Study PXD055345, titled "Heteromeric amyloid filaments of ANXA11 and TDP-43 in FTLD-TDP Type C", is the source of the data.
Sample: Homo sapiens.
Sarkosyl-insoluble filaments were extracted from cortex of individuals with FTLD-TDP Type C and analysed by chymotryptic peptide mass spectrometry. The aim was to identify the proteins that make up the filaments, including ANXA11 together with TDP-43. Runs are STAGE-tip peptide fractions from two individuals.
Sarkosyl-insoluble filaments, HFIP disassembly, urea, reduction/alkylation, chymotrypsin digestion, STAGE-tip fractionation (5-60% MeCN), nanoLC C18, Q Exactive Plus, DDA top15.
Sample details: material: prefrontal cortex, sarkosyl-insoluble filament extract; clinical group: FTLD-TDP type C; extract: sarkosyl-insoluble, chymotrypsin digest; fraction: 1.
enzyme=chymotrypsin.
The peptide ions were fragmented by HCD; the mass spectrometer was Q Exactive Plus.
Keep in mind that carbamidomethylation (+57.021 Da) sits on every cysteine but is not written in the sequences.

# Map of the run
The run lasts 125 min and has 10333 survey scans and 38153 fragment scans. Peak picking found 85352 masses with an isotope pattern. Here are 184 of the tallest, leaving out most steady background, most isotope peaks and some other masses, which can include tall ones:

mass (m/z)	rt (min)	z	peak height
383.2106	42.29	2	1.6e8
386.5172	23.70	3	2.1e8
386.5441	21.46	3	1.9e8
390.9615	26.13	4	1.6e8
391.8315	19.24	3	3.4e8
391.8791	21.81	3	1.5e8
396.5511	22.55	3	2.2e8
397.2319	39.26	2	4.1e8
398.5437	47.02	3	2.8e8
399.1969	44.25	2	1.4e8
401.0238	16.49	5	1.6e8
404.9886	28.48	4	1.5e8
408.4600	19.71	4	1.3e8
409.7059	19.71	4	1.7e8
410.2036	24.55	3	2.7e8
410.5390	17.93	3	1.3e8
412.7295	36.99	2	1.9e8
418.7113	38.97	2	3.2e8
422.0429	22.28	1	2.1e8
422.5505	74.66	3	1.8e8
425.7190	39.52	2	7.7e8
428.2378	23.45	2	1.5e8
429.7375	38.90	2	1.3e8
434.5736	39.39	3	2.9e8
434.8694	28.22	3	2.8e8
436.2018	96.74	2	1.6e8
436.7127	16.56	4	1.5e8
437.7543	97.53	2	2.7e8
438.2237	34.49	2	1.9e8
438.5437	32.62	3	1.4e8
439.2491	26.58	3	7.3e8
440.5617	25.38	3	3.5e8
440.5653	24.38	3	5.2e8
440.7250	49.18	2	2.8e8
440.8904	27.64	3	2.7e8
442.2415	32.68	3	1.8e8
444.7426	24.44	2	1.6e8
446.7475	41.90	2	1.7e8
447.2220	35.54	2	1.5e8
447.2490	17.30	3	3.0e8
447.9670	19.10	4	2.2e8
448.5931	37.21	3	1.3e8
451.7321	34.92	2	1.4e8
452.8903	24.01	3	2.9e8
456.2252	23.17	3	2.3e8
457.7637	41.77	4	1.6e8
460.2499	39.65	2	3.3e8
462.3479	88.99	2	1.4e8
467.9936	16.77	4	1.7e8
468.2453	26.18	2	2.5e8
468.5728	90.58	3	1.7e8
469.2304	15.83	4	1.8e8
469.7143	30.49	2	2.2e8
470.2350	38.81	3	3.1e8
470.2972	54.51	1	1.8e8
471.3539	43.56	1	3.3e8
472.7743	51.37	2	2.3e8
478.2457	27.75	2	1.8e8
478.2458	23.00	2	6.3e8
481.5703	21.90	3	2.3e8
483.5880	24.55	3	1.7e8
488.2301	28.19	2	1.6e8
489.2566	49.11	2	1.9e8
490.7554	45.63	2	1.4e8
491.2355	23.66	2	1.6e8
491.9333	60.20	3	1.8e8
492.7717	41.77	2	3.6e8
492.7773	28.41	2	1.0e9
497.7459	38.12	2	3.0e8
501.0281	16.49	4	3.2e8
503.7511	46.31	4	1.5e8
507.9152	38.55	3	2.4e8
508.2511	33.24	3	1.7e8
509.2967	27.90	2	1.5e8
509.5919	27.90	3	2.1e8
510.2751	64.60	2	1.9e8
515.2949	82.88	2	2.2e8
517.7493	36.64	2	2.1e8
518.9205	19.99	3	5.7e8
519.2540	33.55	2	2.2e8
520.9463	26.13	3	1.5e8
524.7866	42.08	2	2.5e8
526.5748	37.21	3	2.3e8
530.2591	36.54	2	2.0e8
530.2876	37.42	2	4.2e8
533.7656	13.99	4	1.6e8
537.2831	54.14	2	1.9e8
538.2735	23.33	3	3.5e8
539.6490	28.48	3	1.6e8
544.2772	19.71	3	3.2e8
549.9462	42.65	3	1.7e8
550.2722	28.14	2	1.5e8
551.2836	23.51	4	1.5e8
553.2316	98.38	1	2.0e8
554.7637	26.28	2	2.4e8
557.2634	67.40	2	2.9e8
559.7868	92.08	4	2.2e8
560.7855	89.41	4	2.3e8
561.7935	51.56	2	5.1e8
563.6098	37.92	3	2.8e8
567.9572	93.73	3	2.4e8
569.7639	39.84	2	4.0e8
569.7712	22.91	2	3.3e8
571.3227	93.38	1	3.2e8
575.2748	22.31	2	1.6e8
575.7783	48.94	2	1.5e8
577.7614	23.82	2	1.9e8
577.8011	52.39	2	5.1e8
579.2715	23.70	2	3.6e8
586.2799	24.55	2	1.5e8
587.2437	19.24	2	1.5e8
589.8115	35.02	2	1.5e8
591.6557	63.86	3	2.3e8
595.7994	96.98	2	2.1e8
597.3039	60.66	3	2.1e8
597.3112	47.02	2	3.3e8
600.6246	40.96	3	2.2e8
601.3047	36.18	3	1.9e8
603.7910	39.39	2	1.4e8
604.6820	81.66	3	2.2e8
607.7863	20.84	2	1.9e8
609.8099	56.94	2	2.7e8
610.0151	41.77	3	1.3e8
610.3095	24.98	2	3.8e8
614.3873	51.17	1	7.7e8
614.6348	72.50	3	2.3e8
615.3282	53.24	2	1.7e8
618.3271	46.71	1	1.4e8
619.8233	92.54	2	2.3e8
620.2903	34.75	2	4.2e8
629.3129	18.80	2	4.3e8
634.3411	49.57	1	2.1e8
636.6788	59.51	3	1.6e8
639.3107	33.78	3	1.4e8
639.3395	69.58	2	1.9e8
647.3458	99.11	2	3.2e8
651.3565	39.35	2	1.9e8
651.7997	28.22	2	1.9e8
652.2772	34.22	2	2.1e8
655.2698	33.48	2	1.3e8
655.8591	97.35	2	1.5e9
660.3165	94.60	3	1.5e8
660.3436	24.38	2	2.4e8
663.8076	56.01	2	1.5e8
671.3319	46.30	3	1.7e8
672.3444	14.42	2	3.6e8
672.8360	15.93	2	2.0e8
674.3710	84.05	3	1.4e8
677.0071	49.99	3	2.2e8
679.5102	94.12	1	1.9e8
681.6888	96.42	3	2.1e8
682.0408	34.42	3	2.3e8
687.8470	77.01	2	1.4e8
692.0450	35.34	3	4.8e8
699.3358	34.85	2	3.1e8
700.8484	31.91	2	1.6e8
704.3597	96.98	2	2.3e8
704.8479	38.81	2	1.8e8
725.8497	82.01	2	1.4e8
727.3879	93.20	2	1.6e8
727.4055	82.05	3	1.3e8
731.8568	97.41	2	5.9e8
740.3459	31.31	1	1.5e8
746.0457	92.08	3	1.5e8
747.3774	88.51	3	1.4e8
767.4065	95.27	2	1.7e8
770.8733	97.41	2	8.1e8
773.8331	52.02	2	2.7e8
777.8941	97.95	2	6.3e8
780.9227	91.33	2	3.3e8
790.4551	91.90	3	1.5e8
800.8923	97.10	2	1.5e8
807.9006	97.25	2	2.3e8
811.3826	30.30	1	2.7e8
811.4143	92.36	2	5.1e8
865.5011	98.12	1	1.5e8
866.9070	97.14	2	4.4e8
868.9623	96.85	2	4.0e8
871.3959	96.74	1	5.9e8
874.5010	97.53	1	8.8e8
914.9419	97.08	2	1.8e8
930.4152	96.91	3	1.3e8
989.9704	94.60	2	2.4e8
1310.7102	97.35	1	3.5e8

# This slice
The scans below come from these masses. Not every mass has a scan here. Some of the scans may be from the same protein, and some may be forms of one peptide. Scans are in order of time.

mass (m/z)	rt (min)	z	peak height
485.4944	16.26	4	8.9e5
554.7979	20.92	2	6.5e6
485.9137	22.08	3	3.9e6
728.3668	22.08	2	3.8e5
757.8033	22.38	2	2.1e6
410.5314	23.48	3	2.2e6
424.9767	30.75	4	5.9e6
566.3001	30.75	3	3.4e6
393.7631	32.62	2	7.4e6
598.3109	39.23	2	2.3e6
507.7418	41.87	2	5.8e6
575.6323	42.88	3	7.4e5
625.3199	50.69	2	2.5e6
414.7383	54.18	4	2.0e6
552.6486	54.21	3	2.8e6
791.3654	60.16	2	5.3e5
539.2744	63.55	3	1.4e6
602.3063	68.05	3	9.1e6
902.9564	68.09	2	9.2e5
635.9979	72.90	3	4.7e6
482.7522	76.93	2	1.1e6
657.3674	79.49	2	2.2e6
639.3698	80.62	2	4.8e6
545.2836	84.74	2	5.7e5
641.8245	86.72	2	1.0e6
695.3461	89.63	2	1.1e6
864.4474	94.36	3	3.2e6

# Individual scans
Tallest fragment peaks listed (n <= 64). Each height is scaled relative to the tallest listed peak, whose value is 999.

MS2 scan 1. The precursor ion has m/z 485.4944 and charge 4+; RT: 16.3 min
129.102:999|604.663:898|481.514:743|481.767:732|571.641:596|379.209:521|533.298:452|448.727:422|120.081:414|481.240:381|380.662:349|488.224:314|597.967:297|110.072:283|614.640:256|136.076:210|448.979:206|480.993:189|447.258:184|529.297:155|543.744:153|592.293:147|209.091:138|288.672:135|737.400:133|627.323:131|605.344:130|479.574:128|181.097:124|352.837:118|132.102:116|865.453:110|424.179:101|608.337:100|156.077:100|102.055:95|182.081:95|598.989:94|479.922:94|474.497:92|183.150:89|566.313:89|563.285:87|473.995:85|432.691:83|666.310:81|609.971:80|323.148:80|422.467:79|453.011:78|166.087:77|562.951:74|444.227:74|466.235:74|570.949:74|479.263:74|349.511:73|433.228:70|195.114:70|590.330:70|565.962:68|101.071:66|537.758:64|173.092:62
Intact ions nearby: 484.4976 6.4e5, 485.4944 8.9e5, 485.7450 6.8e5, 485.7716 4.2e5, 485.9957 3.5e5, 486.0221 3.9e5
Best hit: RCRGDDSKVQEARKSF, 99%
Assignments: {"Imm-Q": 101.07, "Imm-E": 102.06, "Imm-F": 120.08, "y1": 166.09, "b5++": 323.15, "b6++": 380.66, "b7++": 424.18, "y7++": 433.23, "parent-H2O++++": 480.99, "parent-NH3++++": 481.24, "b8++": 488.22, "b9++": 537.76, "b14+++": 562.95, "b14+++ 13C": 563.29, "y10++": 590.33, "b11++": 666.31, "y6": 737.40, "y7": 865.45}

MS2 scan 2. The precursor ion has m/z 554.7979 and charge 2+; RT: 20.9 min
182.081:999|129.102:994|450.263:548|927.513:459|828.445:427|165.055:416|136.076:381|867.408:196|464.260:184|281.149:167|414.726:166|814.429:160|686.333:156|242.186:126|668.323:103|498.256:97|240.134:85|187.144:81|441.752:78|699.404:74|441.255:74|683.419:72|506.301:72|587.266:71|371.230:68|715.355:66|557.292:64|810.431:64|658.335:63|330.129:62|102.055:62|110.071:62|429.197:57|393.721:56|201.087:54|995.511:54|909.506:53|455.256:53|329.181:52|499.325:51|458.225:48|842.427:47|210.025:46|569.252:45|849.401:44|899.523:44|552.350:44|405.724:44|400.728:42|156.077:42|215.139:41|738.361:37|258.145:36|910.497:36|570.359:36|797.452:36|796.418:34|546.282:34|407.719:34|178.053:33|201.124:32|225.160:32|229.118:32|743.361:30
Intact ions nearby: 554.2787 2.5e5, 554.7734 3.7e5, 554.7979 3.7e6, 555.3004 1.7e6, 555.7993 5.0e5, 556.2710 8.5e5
Best hit: LKEKAEEVY, 98%
Assignments: {"Imm-E": 102.06, "Imm-Y": 136.08, "y1": 182.08, "internal AE": 201.09, "internal EV-CO": 201.12, "b2-NH3": 225.16, "internal EV": 229.12, "internal KE-H2O": 240.13, "b2": 242.19, "internal KE": 258.15, "y2": 281.15, "internal EKA": 329.18, "internal AEE": 330.13, "b3": 371.23, "b7-H2O++": 405.72, "b7++": 414.73, "internal AEEV": 429.20, "b8-H2O++": 455.26, "internal EKAE": 458.23, "b8++": 464.26, "y8++": 498.26, "b4": 499.33, "parent-NH3++": 546.28, "b5-H2O": 552.35, "b5": 570.36, "b6": 699.40, "y6": 738.36, "b7-H2O": 810.43, "b7": 828.45, "y7-H2O": 849.40, "y7": 867.41, "a8": 899.52, "b8-H2O": 909.51, "b8": 927.51, "y8": 995.51}

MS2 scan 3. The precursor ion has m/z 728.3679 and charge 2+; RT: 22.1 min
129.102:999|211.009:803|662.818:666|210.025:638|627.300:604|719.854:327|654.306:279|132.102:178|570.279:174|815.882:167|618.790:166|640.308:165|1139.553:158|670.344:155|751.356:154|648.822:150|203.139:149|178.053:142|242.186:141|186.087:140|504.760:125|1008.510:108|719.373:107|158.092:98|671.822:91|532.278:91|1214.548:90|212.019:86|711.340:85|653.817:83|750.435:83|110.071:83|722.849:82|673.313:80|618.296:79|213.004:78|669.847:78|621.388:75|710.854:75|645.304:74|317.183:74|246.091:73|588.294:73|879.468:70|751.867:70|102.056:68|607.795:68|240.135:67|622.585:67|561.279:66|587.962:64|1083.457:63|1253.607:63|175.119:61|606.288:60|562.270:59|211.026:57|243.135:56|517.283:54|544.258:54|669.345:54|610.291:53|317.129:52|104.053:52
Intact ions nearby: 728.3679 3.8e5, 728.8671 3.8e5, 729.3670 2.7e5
Best hit: LKKNHEEEMNAL, 99%
Assignments: {"Imm-E": 102.06, "Imm-M": 104.05, "Imm-H": 110.07, "y1": 132.10, "internal NA-CO": 158.09, "internal NA": 186.09, "y2": 203.14, "b2": 242.19, "internal MN": 246.09, "internal MNA": 317.13, "y3": 317.18, "b8++": 504.76, "b9-H2O++": 561.28, "b9++": 570.28, "b10-H2O++": 618.30, "b10-NH3++": 618.79, "b5": 621.39, "b10++": 627.30, "b11-H2O++": 653.82, "b11-NH3++": 654.31, "b11++": 662.82, "y11++": 671.82, "parent-NH3++": 719.85, "b7": 879.47, "b8": 1008.51, "b9": 1139.55, "y10": 1214.55, "b10": 1253.61}

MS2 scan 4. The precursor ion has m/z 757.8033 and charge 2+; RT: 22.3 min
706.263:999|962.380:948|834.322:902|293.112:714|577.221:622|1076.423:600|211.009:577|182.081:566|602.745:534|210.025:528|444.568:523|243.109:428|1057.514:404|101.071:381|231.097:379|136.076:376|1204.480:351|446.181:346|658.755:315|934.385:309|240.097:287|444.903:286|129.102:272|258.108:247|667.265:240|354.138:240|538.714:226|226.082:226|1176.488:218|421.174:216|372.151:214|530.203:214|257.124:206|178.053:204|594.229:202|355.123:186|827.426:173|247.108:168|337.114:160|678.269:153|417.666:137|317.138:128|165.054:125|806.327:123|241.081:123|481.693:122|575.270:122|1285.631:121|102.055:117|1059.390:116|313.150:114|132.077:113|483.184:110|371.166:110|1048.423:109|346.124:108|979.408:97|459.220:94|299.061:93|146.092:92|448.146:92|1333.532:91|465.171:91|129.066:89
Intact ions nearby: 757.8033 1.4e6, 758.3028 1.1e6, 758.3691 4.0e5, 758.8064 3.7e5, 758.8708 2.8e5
Best hit: RCEMEQQNQEY, 99%
Assignments: {"Imm-Q": 101.07, "Imm-E": 102.06, "Imm-Y": 136.08, "y1": 182.08, "internal EQ-H2O": 240.10, "internal QN": 243.11, "internal QQ": 257.12, "internal EQ": 258.11, "y2-H2O": 293.11, "b2": 317.14, "internal NQE-H2O": 354.14, "internal QQN": 371.17, "internal NQE": 372.15, "b6++": 417.67, "y3-H2O": 421.17, "b3": 446.18, "b7++": 481.69, "b8-NH3++": 530.20, "b8++": 538.71, "b4": 577.22, "b9-NH3++": 594.23, "b9++": 602.75, "b10-NH3++": 658.76, "b10++": 667.27, "a5": 678.27, "b5": 706.26, "a6": 806.33, "b6": 834.32, "a7": 934.39, "b7": 962.38, "a8": 1048.42, "b8-NH3": 1059.39, "b8": 1076.42, "a9": 1176.49, "b9": 1204.48, "b10": 1333.53}

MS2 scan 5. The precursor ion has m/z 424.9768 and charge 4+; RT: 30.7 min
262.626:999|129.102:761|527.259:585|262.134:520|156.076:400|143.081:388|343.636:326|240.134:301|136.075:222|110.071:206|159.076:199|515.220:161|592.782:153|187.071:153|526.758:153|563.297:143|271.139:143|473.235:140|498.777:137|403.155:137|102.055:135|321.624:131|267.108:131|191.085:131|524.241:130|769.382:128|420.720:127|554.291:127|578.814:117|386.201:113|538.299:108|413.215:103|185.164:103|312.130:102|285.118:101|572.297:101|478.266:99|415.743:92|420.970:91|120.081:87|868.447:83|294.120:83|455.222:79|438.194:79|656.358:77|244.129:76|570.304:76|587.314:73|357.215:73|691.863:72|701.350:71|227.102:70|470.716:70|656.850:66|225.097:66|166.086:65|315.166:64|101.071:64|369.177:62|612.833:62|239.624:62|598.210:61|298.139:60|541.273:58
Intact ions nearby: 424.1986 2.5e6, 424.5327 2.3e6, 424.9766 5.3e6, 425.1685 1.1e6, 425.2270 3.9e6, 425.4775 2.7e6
Best hit: KDAASVEKVLDQKEH, 99%
Assignments: {"Imm-Q": 101.07, "Imm-E": 102.06, "Imm-H": 110.07, "internal AA": 143.08, "y1": 156.08, "internal AS": 159.08, "internal DA": 187.07, "b2-NH3": 227.10, "b2": 244.13, "y4-H2O++": 262.13, "y4-NH3++": 262.63, "y2-H2O": 267.11, "y4++": 271.14, "y2": 285.12, "b3-NH3": 298.14, "b3": 315.17, "internal VEK": 357.22, "b4-NH3": 369.18, "b4": 386.20, "y3": 413.22, "parent-NH3++++": 420.72, "parent-NH3++++ 13C": 420.97, "b5-H2O": 455.22, "b5": 473.24, "y8++": 498.78, "y4-NH3": 524.24, "y4": 541.27, "b6-H2O": 554.29, "y9++": 563.30, "b11-NH3++": 570.30, "b6": 572.30, "b11++": 578.81, "y10++": 612.83, "y12++": 691.86, "b7": 701.35, "y6": 769.38, "y7": 868.45}

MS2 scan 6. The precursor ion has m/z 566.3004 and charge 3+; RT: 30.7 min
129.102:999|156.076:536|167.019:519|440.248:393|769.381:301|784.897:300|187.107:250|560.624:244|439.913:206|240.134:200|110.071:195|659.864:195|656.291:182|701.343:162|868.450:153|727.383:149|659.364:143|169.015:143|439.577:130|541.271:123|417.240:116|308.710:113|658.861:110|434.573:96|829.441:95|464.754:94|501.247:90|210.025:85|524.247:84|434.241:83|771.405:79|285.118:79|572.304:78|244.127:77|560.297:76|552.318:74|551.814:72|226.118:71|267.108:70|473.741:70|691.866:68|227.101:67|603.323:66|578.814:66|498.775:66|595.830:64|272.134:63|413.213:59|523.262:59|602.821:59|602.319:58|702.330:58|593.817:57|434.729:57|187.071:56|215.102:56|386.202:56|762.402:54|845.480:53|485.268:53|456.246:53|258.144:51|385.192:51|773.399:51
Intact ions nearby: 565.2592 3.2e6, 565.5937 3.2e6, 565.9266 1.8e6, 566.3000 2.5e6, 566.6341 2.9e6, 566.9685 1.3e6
The same neutral mass as scan 5, at another charge and at about the same time. Shared peaks include that scan's y1, y2, y3, y4, y6, y7, y8++ and y12++.
Best hit: KDAASVEKVLDQKEH, 99%
Assignments: {"Imm-H": 110.07, "y1": 156.08, "internal DA": 187.07, "internal SV": 187.11, "b2-H2O": 226.12, "b2-NH3": 227.10, "internal EK-H2O": 240.13, "b2": 244.13, "internal EK": 258.14, "y2-H2O": 267.11, "y2": 285.12, "y6++": 385.19, "b4": 386.20, "y3": 413.21, "y7++": 434.73, "b9-NH3++": 456.25, "b9++": 464.75, "internal LDQK": 485.27, "y8++": 498.78, "y4-H2O": 523.26, "y4-NH3": 524.25, "y4": 541.27, "parent-H2O+++": 560.30, "parent-NH3+++": 560.62, "b6": 572.30, "b11++": 578.81, "y5": 656.29, "y12++": 691.87, "b7": 701.34, "y13++": 727.38, "b14-H2O++": 762.40, "y6": 769.38, "b14++": 771.41, "y14++": 784.90, "b8": 829.44, "y7": 868.45}

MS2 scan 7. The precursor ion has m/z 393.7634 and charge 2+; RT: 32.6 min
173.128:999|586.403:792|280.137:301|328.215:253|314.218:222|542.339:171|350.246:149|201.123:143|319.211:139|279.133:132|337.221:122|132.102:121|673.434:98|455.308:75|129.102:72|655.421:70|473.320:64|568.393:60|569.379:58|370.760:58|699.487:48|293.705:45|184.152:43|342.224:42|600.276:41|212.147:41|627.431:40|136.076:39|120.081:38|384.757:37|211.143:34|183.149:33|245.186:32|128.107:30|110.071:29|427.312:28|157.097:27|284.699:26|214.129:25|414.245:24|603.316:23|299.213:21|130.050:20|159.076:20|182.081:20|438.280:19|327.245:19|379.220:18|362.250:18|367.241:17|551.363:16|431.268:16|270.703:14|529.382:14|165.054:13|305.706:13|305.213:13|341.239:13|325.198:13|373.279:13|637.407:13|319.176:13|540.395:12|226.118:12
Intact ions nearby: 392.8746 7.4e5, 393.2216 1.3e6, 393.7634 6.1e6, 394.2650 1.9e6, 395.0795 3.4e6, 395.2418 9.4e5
Best hit: SLGRKLL, 90%; or SLGRKIL, 10%
Assignments, assuming the first: {"y1": 132.10, "a2": 173.13, "b2": 201.12, "internal GR": 214.13, "y2": 245.19, "y5++": 293.71, "b6-H2O++": 319.21, "b6++": 328.22, "internal GRK": 342.22, "y6++": 350.25, "y3": 373.28, "parent-H2O++": 384.76, "b4": 414.25, "internal LGRK": 455.31, "y4": 529.38, "b5": 542.34, "y5-NH3": 569.38, "y5": 586.40, "a6": 627.43, "b6-H2O": 637.41, "b6": 655.42, "y6": 699.49}

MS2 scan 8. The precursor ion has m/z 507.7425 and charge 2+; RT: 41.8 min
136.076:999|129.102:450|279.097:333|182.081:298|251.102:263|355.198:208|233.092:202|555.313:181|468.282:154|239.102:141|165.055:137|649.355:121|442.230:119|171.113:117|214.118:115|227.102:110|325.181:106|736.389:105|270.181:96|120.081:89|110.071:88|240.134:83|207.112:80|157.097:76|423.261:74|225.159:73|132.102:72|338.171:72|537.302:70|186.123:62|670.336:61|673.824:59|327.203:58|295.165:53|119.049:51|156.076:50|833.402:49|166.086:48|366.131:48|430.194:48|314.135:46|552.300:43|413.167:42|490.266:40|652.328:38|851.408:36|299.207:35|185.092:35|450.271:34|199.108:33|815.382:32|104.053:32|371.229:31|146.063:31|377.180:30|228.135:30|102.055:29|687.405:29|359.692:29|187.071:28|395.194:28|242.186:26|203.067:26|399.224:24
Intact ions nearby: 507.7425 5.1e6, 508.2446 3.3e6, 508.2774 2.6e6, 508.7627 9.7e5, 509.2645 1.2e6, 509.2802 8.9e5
Best hit: YDSPEKIY, 99%
Assignments: {"Imm-E": 102.06, "Imm-Y": 136.08, "internal SP-CO": 157.10, "y1": 182.08, "internal SP": 185.09, "internal PE-CO": 199.11, "internal DS": 203.07, "internal PE": 227.10, "internal KI": 242.19, "a2": 251.10, "b2": 279.10, "y2": 295.17, "internal SPE": 314.14, "y5++": 325.18, "internal PEK": 355.20, "y6-H2O++": 359.69, "b3": 366.13, "internal EKI": 371.23, "y3": 423.26, "internal SPEK": 442.23, "internal PEKI": 468.28, "y4": 552.30, "y5": 649.36, "y6": 736.39, "b7-H2O": 815.38, "b7": 833.40, "y7": 851.41}

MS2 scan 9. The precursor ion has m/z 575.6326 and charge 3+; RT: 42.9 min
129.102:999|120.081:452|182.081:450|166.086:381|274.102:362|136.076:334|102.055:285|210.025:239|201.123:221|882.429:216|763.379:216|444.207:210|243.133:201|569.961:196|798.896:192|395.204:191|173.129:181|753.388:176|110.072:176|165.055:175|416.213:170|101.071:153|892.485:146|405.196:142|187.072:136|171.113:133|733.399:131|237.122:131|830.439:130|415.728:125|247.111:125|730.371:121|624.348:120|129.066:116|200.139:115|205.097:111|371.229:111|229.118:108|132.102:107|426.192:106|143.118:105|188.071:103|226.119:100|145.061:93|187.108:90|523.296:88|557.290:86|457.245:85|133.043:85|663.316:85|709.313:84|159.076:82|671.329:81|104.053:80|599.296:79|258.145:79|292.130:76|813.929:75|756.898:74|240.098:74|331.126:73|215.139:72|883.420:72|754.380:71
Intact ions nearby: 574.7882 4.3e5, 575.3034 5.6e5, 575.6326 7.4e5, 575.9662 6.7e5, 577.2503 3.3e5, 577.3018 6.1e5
Best hit: KASLENSLEETKGRY, 99%
Assignments: {"Imm-E": 102.06, "Imm-Y": 136.08, "y1": 182.08, "b2": 200.14, "internal ENS": 331.13, "y3": 395.20, "internal ETKG": 416.21, "internal SLEN": 444.21, "y4": 523.30, "parent-NH3+++": 569.96, "y5": 624.35, "y11++": 663.32, "b7": 730.37, "y6": 753.39, "y13-H2O++": 754.38, "y13++": 763.38, "y14++": 798.90, "y7": 882.43}

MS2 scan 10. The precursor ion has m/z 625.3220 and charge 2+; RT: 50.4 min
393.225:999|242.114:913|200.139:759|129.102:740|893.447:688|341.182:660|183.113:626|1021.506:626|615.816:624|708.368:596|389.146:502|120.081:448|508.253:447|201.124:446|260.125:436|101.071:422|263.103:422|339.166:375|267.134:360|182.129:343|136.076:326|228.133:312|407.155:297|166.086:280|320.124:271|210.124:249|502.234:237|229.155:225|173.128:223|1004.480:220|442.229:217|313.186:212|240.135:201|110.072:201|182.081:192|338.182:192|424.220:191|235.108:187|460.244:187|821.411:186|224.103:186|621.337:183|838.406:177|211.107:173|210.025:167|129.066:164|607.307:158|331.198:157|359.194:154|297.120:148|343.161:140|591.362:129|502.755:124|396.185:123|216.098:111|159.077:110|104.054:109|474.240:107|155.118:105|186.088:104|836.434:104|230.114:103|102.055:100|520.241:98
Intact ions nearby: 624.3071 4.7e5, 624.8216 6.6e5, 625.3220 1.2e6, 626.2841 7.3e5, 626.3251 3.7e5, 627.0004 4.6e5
Best hit: QVQGQSIDARF via the M+1 peak, 99%
Assignments: {"a1": 101.07, "Imm-F": 120.08, "y1": 166.09, "internal SI-CO": 173.13, "internal SI-H2O": 183.11, "internal QG": 186.09, "a2": 200.14, "internal SI": 201.12, "b2-H2O": 210.12, "b2-NH3": 211.11, "internal QS": 216.10, "b2": 228.13, "b3-H2O": 338.18, "b3-NH3": 339.17, "y3": 393.23, "b4-NH3": 396.19, "y4": 508.25, "parent-H2O++": 615.82, "y5": 621.34, "y6": 708.37, "y7": 836.43, "b8-H2O": 838.41, "y8": 893.45, "y9-NH3": 1004.48, "y9": 1021.51}

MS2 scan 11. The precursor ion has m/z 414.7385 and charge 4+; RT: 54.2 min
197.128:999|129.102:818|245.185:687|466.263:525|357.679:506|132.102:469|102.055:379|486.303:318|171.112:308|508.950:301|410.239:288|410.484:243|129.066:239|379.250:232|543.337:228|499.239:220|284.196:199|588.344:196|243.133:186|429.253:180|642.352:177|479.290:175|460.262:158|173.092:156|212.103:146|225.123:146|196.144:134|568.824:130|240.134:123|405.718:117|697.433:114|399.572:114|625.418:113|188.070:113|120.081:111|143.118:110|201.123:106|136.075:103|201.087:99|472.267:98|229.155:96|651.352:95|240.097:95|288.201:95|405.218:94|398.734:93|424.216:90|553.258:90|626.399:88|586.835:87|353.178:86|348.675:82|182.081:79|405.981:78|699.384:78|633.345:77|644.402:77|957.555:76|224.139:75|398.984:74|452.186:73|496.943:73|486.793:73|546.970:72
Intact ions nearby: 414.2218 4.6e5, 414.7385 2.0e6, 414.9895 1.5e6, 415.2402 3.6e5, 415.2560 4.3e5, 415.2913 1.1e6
Best hit: QIEAEKAELRVKEL, 99%
Assignments: {"Imm-E": 102.06, "y1": 132.10, "b2-H2O": 224.14, "b2-NH3": 225.12, "y2-H2O": 243.13, "b3-H2O": 353.18, "y6++": 379.25, "parent-H2O++++": 410.24, "parent-NH3++++": 410.48, "b4-H2O": 424.22, "y11+++": 429.25, "y12+++": 472.27, "y8++": 479.29, "b13+++": 508.95, "y9++": 543.34, "b5-H2O": 553.26, "y5-H2O": 626.40, "y5": 644.40, "y12-NH3++": 699.38}

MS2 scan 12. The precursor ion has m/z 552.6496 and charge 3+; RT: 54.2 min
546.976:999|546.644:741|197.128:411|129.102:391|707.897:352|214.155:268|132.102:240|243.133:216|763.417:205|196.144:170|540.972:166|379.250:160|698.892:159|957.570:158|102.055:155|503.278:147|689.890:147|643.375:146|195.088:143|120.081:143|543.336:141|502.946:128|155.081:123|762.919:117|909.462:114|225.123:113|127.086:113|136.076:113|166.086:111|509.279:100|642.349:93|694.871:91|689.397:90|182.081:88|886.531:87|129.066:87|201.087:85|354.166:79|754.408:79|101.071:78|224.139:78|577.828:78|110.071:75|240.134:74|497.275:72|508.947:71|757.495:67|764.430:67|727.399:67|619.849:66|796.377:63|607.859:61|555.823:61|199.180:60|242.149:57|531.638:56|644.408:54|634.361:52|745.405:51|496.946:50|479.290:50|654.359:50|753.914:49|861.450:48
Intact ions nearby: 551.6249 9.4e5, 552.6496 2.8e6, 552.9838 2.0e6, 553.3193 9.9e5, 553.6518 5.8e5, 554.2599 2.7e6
The same neutral mass as scan 11, at another charge and at about the same time. Shared peaks include that scan's y1, y5, y6++, y8++ and y9++.
Best hit: QIEAEKAELRVKEL, 99%
Assignments: {"a1": 101.07, "Imm-E": 102.06, "y1": 132.10, "internal EA": 201.09, "a2": 214.16, "b2-H2O": 224.14, "b2-NH3": 225.12, "b2": 242.15, "y2-H2O": 243.13, "b3-NH3": 354.17, "y6++": 379.25, "y8++": 479.29, "y9++": 543.34, "parent-H2O+++": 546.64, "parent-NH3+++": 546.98, "y10++": 607.86, "y11++": 643.38, "y5": 644.41, "b12-H2O++": 689.40, "b12-NH3++": 689.89, "y12-H2O++": 698.89, "y12++": 707.90, "b13-H2O++": 753.91, "b13-NH3++": 754.41, "y6": 757.50, "b13++": 762.92, "b13++ 13C": 763.42, "y7": 886.53, "y8": 957.57}

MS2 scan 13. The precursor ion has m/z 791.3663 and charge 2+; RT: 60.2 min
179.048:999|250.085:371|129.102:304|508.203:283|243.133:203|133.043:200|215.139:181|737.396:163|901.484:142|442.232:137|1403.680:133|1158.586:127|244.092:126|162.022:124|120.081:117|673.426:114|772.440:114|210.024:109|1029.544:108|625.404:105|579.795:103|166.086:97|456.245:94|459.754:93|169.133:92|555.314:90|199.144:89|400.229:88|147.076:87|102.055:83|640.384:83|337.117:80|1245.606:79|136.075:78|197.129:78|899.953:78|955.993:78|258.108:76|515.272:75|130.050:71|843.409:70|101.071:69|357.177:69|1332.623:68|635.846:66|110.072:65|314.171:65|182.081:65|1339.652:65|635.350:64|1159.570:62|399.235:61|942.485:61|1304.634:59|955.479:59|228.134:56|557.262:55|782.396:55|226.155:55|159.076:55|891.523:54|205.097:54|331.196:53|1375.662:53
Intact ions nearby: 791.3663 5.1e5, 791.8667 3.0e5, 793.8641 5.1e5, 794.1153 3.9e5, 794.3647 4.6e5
Best hit: EIRLLM[+15.9949]EQESSAC, 99%
Assignments: {"Imm-Q": 101.07, "a1": 102.06, "Imm-C(cam)": 133.04, "internal SA": 159.08, "y1": 179.05, "a2": 215.14, "b2": 243.13, "y2": 250.09, "internal EQ": 258.11, "y3": 337.12, "b3": 399.24, "b7-H2O++": 442.23, "b8++": 515.27, "b9++": 579.80, "b5": 625.40, "b6": 772.44, "b7": 901.48, "b8": 1029.54, "b9": 1158.59, "b10": 1245.61, "b12": 1403.68}

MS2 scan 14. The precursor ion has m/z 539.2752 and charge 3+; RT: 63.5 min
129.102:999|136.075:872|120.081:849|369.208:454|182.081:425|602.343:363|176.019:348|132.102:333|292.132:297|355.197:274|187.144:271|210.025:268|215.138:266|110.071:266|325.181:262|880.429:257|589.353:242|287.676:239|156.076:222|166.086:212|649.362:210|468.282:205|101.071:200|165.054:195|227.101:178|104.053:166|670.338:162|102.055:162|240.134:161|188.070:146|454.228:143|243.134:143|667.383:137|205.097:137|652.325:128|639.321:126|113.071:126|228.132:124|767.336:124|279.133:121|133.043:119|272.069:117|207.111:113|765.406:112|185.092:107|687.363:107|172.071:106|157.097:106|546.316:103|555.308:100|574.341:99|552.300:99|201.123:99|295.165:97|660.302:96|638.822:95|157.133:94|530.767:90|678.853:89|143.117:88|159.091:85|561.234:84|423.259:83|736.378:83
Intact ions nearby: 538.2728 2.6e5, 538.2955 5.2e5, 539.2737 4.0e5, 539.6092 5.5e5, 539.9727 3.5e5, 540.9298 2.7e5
Against scan 8, the neutral mass is about 601.33 Da heavier. Shared peaks include scan 8's y1, y2, y3, y4, y5, y5++ and y6. Moved by the same mass: scan 8's b2 to 880.43 (b7 here).
Best hit: IARNFYDSPEKIY, 99%
Assignments: {"Imm-E": 102.06, "Imm-F": 120.08, "Imm-Y": 136.08, "a2": 157.13, "y1": 182.08, "y2": 295.17, "y5++": 325.18, "internal PEK": 355.20, "y3": 423.26, "internal PEKI": 468.28, "y4": 552.30, "a5": 574.34, "b5": 602.34, "y5": 649.36, "b11-H2O++": 652.33, "y6": 736.38, "b6": 765.41, "b7": 880.43}

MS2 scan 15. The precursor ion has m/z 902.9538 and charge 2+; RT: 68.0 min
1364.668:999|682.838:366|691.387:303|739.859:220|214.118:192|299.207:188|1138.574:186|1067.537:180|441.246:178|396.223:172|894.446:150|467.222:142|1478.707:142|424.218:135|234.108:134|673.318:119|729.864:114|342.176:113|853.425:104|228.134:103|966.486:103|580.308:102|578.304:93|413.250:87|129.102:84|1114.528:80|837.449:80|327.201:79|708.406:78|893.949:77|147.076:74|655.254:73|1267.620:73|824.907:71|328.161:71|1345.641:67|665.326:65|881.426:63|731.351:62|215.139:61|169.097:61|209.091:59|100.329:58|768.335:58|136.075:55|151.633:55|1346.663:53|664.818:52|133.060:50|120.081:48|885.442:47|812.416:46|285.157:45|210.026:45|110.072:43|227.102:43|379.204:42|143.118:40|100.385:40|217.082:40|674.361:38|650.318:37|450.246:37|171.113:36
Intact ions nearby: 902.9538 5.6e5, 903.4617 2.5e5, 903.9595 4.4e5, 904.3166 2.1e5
Best hit: VGGLNPEATEEKIREY, 99%
Assignments: {"a2": 129.10, "Imm-Y": 136.08, "internal GL-CO": 143.12, "internal GL": 171.11, "internal PE-H2O": 209.09, "b3": 214.12, "internal PE": 227.10, "internal LN": 228.13, "internal GLN": 285.16, "a4": 299.21, "b4": 327.20, "internal GGLN": 342.18, "a5": 413.25, "b5-NH3": 424.22, "b5": 441.25, "y3": 467.22, "y4": 580.31, "b7-NH3": 650.32, "y11++": 682.84, "y5-NH3": 691.39, "y5": 708.41, "y12-NH3++": 731.35, "y12++": 739.86, "b15++": 812.42, "y14++": 824.91, "y6": 837.45, "y15++": 853.43, "parent-H2O++": 893.95, "parent-NH3++": 894.45, "y7": 966.49, "y8": 1067.54, "y9": 1138.57, "y10": 1267.62, "y11-H2O": 1346.66, "y11": 1364.67, "y12": 1478.71}

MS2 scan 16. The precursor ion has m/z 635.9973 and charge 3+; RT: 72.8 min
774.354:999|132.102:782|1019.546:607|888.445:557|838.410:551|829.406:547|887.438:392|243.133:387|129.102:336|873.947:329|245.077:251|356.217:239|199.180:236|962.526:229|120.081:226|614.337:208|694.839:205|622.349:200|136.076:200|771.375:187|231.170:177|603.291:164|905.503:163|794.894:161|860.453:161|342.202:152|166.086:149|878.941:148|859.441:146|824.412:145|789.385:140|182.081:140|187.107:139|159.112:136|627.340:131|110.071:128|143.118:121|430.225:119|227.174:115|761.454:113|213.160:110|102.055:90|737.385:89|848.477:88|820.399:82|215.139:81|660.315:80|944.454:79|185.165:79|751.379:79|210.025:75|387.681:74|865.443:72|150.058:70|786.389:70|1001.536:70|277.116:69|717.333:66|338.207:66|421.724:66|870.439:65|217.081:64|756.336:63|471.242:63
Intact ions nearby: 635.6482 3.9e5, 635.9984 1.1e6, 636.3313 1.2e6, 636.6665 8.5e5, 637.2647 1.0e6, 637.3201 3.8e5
Best hit: KGSCGIGGGIGGGSSRISSVL, 99%
Assignments: {"y1": 132.10, "internal SV-CO": 159.11, "internal SV": 187.11, "y2-H2O": 213.16, "y2": 231.17, "b9++": 387.68, "b6": 603.29, "b7": 660.32, "b16++": 694.84, "b8": 717.33, "b17++": 751.38, "y7": 761.45, "b9": 774.35, "b18-NH3++": 786.39, "b18++": 794.89, "b19-H2O++": 829.41, "b19++": 838.41, "y8": 848.48, "a10": 859.44, "b20-H2O++": 878.94, "b10": 887.44, "y9": 905.50, "b11": 944.45, "y10": 962.53, "y11-H2O": 1001.54, "y11": 1019.55}

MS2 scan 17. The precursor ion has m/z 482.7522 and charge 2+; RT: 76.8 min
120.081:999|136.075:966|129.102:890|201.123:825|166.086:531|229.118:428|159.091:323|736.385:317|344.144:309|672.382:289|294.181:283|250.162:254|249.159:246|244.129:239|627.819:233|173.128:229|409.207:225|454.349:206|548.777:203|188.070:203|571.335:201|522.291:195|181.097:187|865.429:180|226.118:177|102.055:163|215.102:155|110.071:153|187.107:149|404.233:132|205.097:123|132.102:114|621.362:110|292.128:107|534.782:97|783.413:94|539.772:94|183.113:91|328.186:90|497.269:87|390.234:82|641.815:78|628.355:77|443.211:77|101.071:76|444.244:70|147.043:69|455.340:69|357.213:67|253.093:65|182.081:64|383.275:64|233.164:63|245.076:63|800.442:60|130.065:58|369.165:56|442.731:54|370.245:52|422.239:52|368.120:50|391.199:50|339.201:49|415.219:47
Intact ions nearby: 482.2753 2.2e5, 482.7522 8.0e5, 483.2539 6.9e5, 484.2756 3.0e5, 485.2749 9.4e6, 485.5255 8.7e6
Best hit: VEDVLDKF, 99%
Assignments: {"Imm-E": 102.06, "Imm-F": 120.08, "y1": 166.09, "a2": 201.12, "b2": 229.12, "y2": 294.18, "internal DVL": 328.19, "b3": 344.14, "internal LDK": 357.21, "y3-H2O": 391.20, "y3": 409.21, "a4": 415.22, "b4": 443.21, "y4": 522.29, "y5": 621.36, "y6": 736.39, "y7": 865.43}

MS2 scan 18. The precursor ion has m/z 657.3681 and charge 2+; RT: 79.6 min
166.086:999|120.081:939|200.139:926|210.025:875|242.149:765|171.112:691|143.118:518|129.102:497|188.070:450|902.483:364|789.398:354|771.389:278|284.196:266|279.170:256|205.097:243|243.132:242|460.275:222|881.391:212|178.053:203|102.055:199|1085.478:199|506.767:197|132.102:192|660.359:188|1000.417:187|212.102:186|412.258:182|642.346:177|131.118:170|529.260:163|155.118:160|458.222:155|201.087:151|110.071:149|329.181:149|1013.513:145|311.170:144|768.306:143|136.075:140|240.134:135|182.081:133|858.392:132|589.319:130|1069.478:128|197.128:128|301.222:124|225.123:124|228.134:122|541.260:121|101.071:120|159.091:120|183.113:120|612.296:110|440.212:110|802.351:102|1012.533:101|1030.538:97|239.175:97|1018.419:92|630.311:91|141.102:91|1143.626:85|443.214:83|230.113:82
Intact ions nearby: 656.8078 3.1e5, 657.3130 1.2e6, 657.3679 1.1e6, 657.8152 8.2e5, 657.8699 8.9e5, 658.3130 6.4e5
Best hit: AVLQIEAEKAEL, 99%
Assignments: {"Imm-Q": 101.07, "Imm-E": 102.06, "y1": 132.10, "a2": 143.12, "b2": 171.11, "y2-H2O": 243.13, "b3": 284.20, "internal AEK-H2O": 311.17, "internal AEK": 329.18, "b4": 412.26, "internal IEAE": 443.21, "internal EAEK": 458.22, "y4": 460.28, "y9-H2O++": 506.77, "y5": 589.32, "y6-H2O": 642.35, "y6": 660.36, "y7-H2O": 771.39, "y7": 789.40, "y8": 902.48, "y9-H2O": 1012.53, "y9-NH3": 1013.51, "y9": 1030.54, "y10": 1143.63}

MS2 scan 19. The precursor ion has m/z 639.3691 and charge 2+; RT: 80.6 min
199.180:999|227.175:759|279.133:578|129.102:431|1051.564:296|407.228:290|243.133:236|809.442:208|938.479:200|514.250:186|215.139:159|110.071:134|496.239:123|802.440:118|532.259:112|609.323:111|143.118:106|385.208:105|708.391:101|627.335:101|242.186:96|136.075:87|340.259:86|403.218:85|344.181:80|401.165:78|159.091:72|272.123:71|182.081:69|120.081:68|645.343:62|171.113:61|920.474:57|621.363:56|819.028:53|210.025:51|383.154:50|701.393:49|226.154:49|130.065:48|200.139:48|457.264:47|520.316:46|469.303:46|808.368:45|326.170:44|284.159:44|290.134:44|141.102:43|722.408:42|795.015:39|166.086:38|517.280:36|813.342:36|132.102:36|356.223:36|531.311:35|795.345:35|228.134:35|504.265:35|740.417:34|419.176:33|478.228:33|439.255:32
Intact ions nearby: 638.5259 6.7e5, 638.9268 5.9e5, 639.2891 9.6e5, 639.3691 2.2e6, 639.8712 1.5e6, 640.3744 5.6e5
Best hit: LIIETSTIKPY, 99%
Assignments: {"Imm-Y": 136.08, "y1": 182.08, "a2": 199.18, "internal TI": 215.14, "internal KP": 226.15, "b2": 227.18, "internal IK": 242.19, "internal IE": 243.13, "internal TST-H2O": 272.12, "y2": 279.13, "internal TST": 290.13, "internal IET-H2O": 326.17, "b3": 340.26, "internal IET": 344.18, "internal TSTI": 403.22, "y3": 407.23, "internal ETST": 419.18, "internal IIET": 457.26, "b4": 469.30, "y9-H2O++": 517.28, "y4": 520.32, "y5": 621.36, "y6": 708.39, "b7-H2O": 740.42, "y7": 809.44, "y8-H2O": 920.47, "y8": 938.48, "y9": 1051.56}

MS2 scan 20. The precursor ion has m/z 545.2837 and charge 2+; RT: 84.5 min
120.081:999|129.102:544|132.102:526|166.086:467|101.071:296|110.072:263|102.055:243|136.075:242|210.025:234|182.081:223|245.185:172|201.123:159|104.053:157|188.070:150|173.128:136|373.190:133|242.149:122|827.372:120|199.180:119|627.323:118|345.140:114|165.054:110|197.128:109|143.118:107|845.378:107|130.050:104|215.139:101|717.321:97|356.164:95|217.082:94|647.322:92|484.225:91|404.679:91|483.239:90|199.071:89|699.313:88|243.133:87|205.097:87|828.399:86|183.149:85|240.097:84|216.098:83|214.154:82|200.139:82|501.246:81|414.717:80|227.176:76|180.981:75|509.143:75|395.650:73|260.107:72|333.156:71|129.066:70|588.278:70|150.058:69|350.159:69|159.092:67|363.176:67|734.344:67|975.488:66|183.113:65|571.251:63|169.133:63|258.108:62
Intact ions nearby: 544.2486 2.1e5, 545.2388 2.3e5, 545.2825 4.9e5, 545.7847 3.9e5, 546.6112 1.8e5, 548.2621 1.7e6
Best hit: QLMQSEQLL, 99%
Assignments: {"a1": 101.07, "Imm-E": 102.06, "Imm-M": 104.05, "y1": 132.10, "a2": 214.15, "y2-H2O": 227.18, "b2": 242.15, "y2": 245.19, "internal QSE": 345.14, "b3-NH3": 356.16, "b3": 373.19, "b4-H2O": 483.24, "b4-NH3": 484.23, "b4": 501.25, "b5-NH3": 571.25, "b5": 588.28, "b6-H2O": 699.31, "b6": 717.32, "b7-H2O": 827.37, "b7": 845.38}

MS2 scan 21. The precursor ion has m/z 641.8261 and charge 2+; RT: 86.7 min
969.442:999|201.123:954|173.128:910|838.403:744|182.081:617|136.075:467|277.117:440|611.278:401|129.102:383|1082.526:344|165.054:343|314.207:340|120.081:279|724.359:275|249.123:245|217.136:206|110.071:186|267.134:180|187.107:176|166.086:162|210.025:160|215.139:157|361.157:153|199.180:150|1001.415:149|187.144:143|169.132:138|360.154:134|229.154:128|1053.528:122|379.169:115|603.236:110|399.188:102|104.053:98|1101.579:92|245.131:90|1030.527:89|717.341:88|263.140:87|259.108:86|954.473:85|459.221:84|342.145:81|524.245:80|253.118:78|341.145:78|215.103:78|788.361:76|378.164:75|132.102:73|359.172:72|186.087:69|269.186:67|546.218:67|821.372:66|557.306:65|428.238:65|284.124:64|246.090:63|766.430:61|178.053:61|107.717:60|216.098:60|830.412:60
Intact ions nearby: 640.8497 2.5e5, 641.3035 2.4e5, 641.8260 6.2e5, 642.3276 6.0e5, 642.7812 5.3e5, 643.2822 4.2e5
Best hit: SLIMNLSRDAY, 99%
Assignments: {"Imm-M": 104.05, "Imm-Y": 136.08, "a2": 173.13, "y1": 182.08, "b2": 201.12, "internal IM-CO": 217.14, "internal IM": 245.13, "internal MN": 246.09, "y2": 253.12, "b3": 314.21, "internal IMN": 359.17, "y4": 524.25, "y5": 611.28, "y6": 724.36, "y7-NH3": 821.37, "y7": 838.40, "y8": 969.44, "b9": 1030.53, "y9": 1082.53}

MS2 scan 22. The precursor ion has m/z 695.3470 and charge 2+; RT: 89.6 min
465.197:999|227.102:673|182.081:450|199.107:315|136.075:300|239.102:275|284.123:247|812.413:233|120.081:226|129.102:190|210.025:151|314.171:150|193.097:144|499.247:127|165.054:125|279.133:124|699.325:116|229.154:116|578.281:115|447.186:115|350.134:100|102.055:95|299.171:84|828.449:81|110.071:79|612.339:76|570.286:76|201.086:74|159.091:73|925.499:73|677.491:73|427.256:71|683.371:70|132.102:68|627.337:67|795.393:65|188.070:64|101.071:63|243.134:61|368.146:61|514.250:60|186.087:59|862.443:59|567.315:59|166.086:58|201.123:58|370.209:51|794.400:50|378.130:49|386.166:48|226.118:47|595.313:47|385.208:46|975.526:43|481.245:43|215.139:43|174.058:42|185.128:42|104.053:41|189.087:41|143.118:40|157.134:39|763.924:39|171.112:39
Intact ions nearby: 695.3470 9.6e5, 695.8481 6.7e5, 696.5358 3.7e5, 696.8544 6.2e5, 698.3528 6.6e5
Best hit: IGQAELAEIPEGY, 99%
Assignments: {"Imm-Q": 101.07, "Imm-E": 102.06, "Imm-Y": 136.08, "a2": 143.12, "internal LA-CO": 157.13, "b2": 171.11, "y1": 182.08, "internal LA": 185.13, "internal GQ": 186.09, "internal PE-CO": 199.11, "internal AE": 201.09, "internal EL-CO": 215.14, "internal PE": 227.10, "y2": 239.10, "internal EL": 243.13, "internal PEG": 284.12, "b3": 299.17, "internal AEL": 314.17, "y3-H2O": 350.13, "y3": 368.15, "b4": 370.21, "internal AELA": 385.21, "internal GQAE": 386.17, "internal LAEI": 427.26, "y4-H2O": 447.19, "y4": 465.20, "b5-H2O": 481.25, "b5": 499.25, "y5": 578.28, "b6-NH3": 595.31, "b6": 612.34, "b7": 683.37, "b8-H2O": 794.40, "b8-NH3": 795.39, "b8": 812.41, "b9": 925.50}

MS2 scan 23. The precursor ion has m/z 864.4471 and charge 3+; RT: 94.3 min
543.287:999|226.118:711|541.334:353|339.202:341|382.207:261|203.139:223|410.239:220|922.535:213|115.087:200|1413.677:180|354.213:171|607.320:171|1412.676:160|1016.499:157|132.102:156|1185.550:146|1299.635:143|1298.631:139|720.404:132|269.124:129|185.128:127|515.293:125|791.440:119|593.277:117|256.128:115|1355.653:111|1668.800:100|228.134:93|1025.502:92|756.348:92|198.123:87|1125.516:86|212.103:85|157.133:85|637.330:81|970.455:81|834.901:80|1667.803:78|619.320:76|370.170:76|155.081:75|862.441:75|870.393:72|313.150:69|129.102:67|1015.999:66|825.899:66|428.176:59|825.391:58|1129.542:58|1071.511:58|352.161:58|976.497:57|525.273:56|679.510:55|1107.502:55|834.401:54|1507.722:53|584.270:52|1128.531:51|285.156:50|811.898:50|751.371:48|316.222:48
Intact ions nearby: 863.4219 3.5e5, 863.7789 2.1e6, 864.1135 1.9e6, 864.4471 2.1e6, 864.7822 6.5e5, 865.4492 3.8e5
Best hit: KGSGGGVPGGSETGGLGGPGTPGGGLPQLAL via the M+2 peak, 90%
Assignments: {"y1": 132.10, "internal PG": 155.08, "y2-H2O": 185.13, "internal PQ-CO": 198.12, "y2": 203.14, "internal PGG": 212.10, "internal PQ": 226.12, "internal GGL": 228.13, "b3-NH3": 256.13, "internal GGPG": 269.12, "internal GGLG": 285.16, "b4-NH3": 313.15, "y3": 316.22, "internal LPQ": 339.20, "b5-NH3": 370.17, "internal PGGGL": 382.21, "internal PQLA": 410.24, "internal PGGSE": 428.18, "a7": 515.29, "b7-H2O": 525.27, "y5": 541.33, "b7": 543.29, "b15-H2O++": 584.27, "b15++": 593.28, "b21-H2O++": 825.39, "b21-H2O++ 13C": 825.90, "b21++": 834.40, "b21++ 13C": 834.90, "y10": 922.54, "b12": 970.46, "b26-H2O++": 1016.00, "b26-H2O++ 13C": 1016.50, "b13": 1071.51, "b14": 1128.53, "b14 13C": 1129.54, "b15": 1185.55, "b16": 1298.63, "b16 13C": 1299.64, "b17": 1355.65, "b18": 1412.68, "b18 13C": 1413.68, "b21": 1667.80, "b21 13C": 1668.80}

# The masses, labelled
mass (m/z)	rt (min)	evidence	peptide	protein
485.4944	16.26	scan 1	RCRGDDSKVQEARKSF	PLPP3
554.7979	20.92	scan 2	LKEKAEEVY	CHMP7
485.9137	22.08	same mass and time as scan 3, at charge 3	LKKNHEEEMNAL	KRT14 (or a close relative), a contaminant
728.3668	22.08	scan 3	LKKNHEEEMNAL	KRT14 (or a close relative), a contaminant
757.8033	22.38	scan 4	RCEMEQQNQEY	KRT14 (or a close relative), a contaminant
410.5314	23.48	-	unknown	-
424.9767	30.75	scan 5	KDAASVEKVLDQKEH	HNRNPAB (or a close relative)
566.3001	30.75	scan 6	KDAASVEKVLDQKEH	HNRNPAB (or a close relative)
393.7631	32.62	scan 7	SLGRKLL	PEX11B (or a close relative)
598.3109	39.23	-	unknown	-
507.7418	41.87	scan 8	YDSPEKIY	NDUFB5
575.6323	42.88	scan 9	KASLENSLEETKGRY	KRT14 (or a close relative), a contaminant
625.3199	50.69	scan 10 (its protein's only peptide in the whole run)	QVQGQSIDARF via the M+1 peak	SLC25A14 (rests on one peptide)
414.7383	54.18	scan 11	QIEAEKAELRVKEL	NDUFB5
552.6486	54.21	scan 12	QIEAEKAELRVKEL	NDUFB5
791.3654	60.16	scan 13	EIRLLM[+15.9949]EQESSAC	PEX11B
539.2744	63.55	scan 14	IARNFYDSPEKIY	NDUFB5
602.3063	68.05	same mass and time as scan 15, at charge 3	VGGLNPEATEEKIREY	HNRNPAB (or a close relative)
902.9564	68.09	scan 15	VGGLNPEATEEKIREY	HNRNPAB (or a close relative)
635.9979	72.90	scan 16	KGSCGIGGGIGGGSSRISSVL	KRT14 (or a close relative), a contaminant
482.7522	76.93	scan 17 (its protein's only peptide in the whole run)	VEDVLDKF	PCYOX1 (rests on one peptide)
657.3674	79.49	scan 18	AVLQIEAEKAEL	NDUFB5
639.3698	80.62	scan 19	LIIETSTIKPY	PLPP3
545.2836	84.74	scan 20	QLMQSEQLL	CHMP7
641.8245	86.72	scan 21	SLIMNLSRDAY	PEX11B
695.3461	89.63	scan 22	IGQAELAEIPEGY	NDUFB5
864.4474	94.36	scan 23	KGSGGGVPGGSETGGLGGPGTPGGGLPQLAL via the M+2 peak	PEX11B

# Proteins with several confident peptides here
- Scans 1 and 19: 2 peptides of Phospholipid phosphatase 3 (PLPP3, O14495). These scans cover residues 52-62 and 180-195 of its 311 residues.
- Scans 2 and 20: 2 peptides of Charged multivesicular body protein 7 (CHMP7, Q8WUX9). These scans cover residues 156-164 and 243-251 of its 453 residues.
- Scans 3, 4, 9 and 16: 4 peptides of Keratin, type I cytoskeletal 14 (KRT14, P02533), a common contaminant. These scans cover residues 15-35, 249-260, 352-366 and 388-398 of its 472 residues. Each could also come from a close relative.
- Scans 5, 6 and 15: 2 peptides of Isoform 2 of Heterogeneous nuclear ribonucleoprotein A/B (HNRNPAB, Q99729-2). These scans cover residues 119-133 and 158-173 of its 332 residues. Each could also come from a close relative.
- Scans 7, 13, 21 and 23: 4 peptides of Peroxisomal membrane protein 11B (PEX11B, O96011). These scans cover residues 53-59, 130-153 and 158-188 of its 259 residues. 1 of the peptides could also come from a close relative.
- Scans 8, 11, 12, 14, 18 and 22: 5 peptides of NADH dehydrogenase [ubiquinone] 1 beta subcomplex subunit 5, mitochondrial (NDUFB5, O43674). These scans cover residues 93-105, 121-133 and 138-154 of its 189 residues.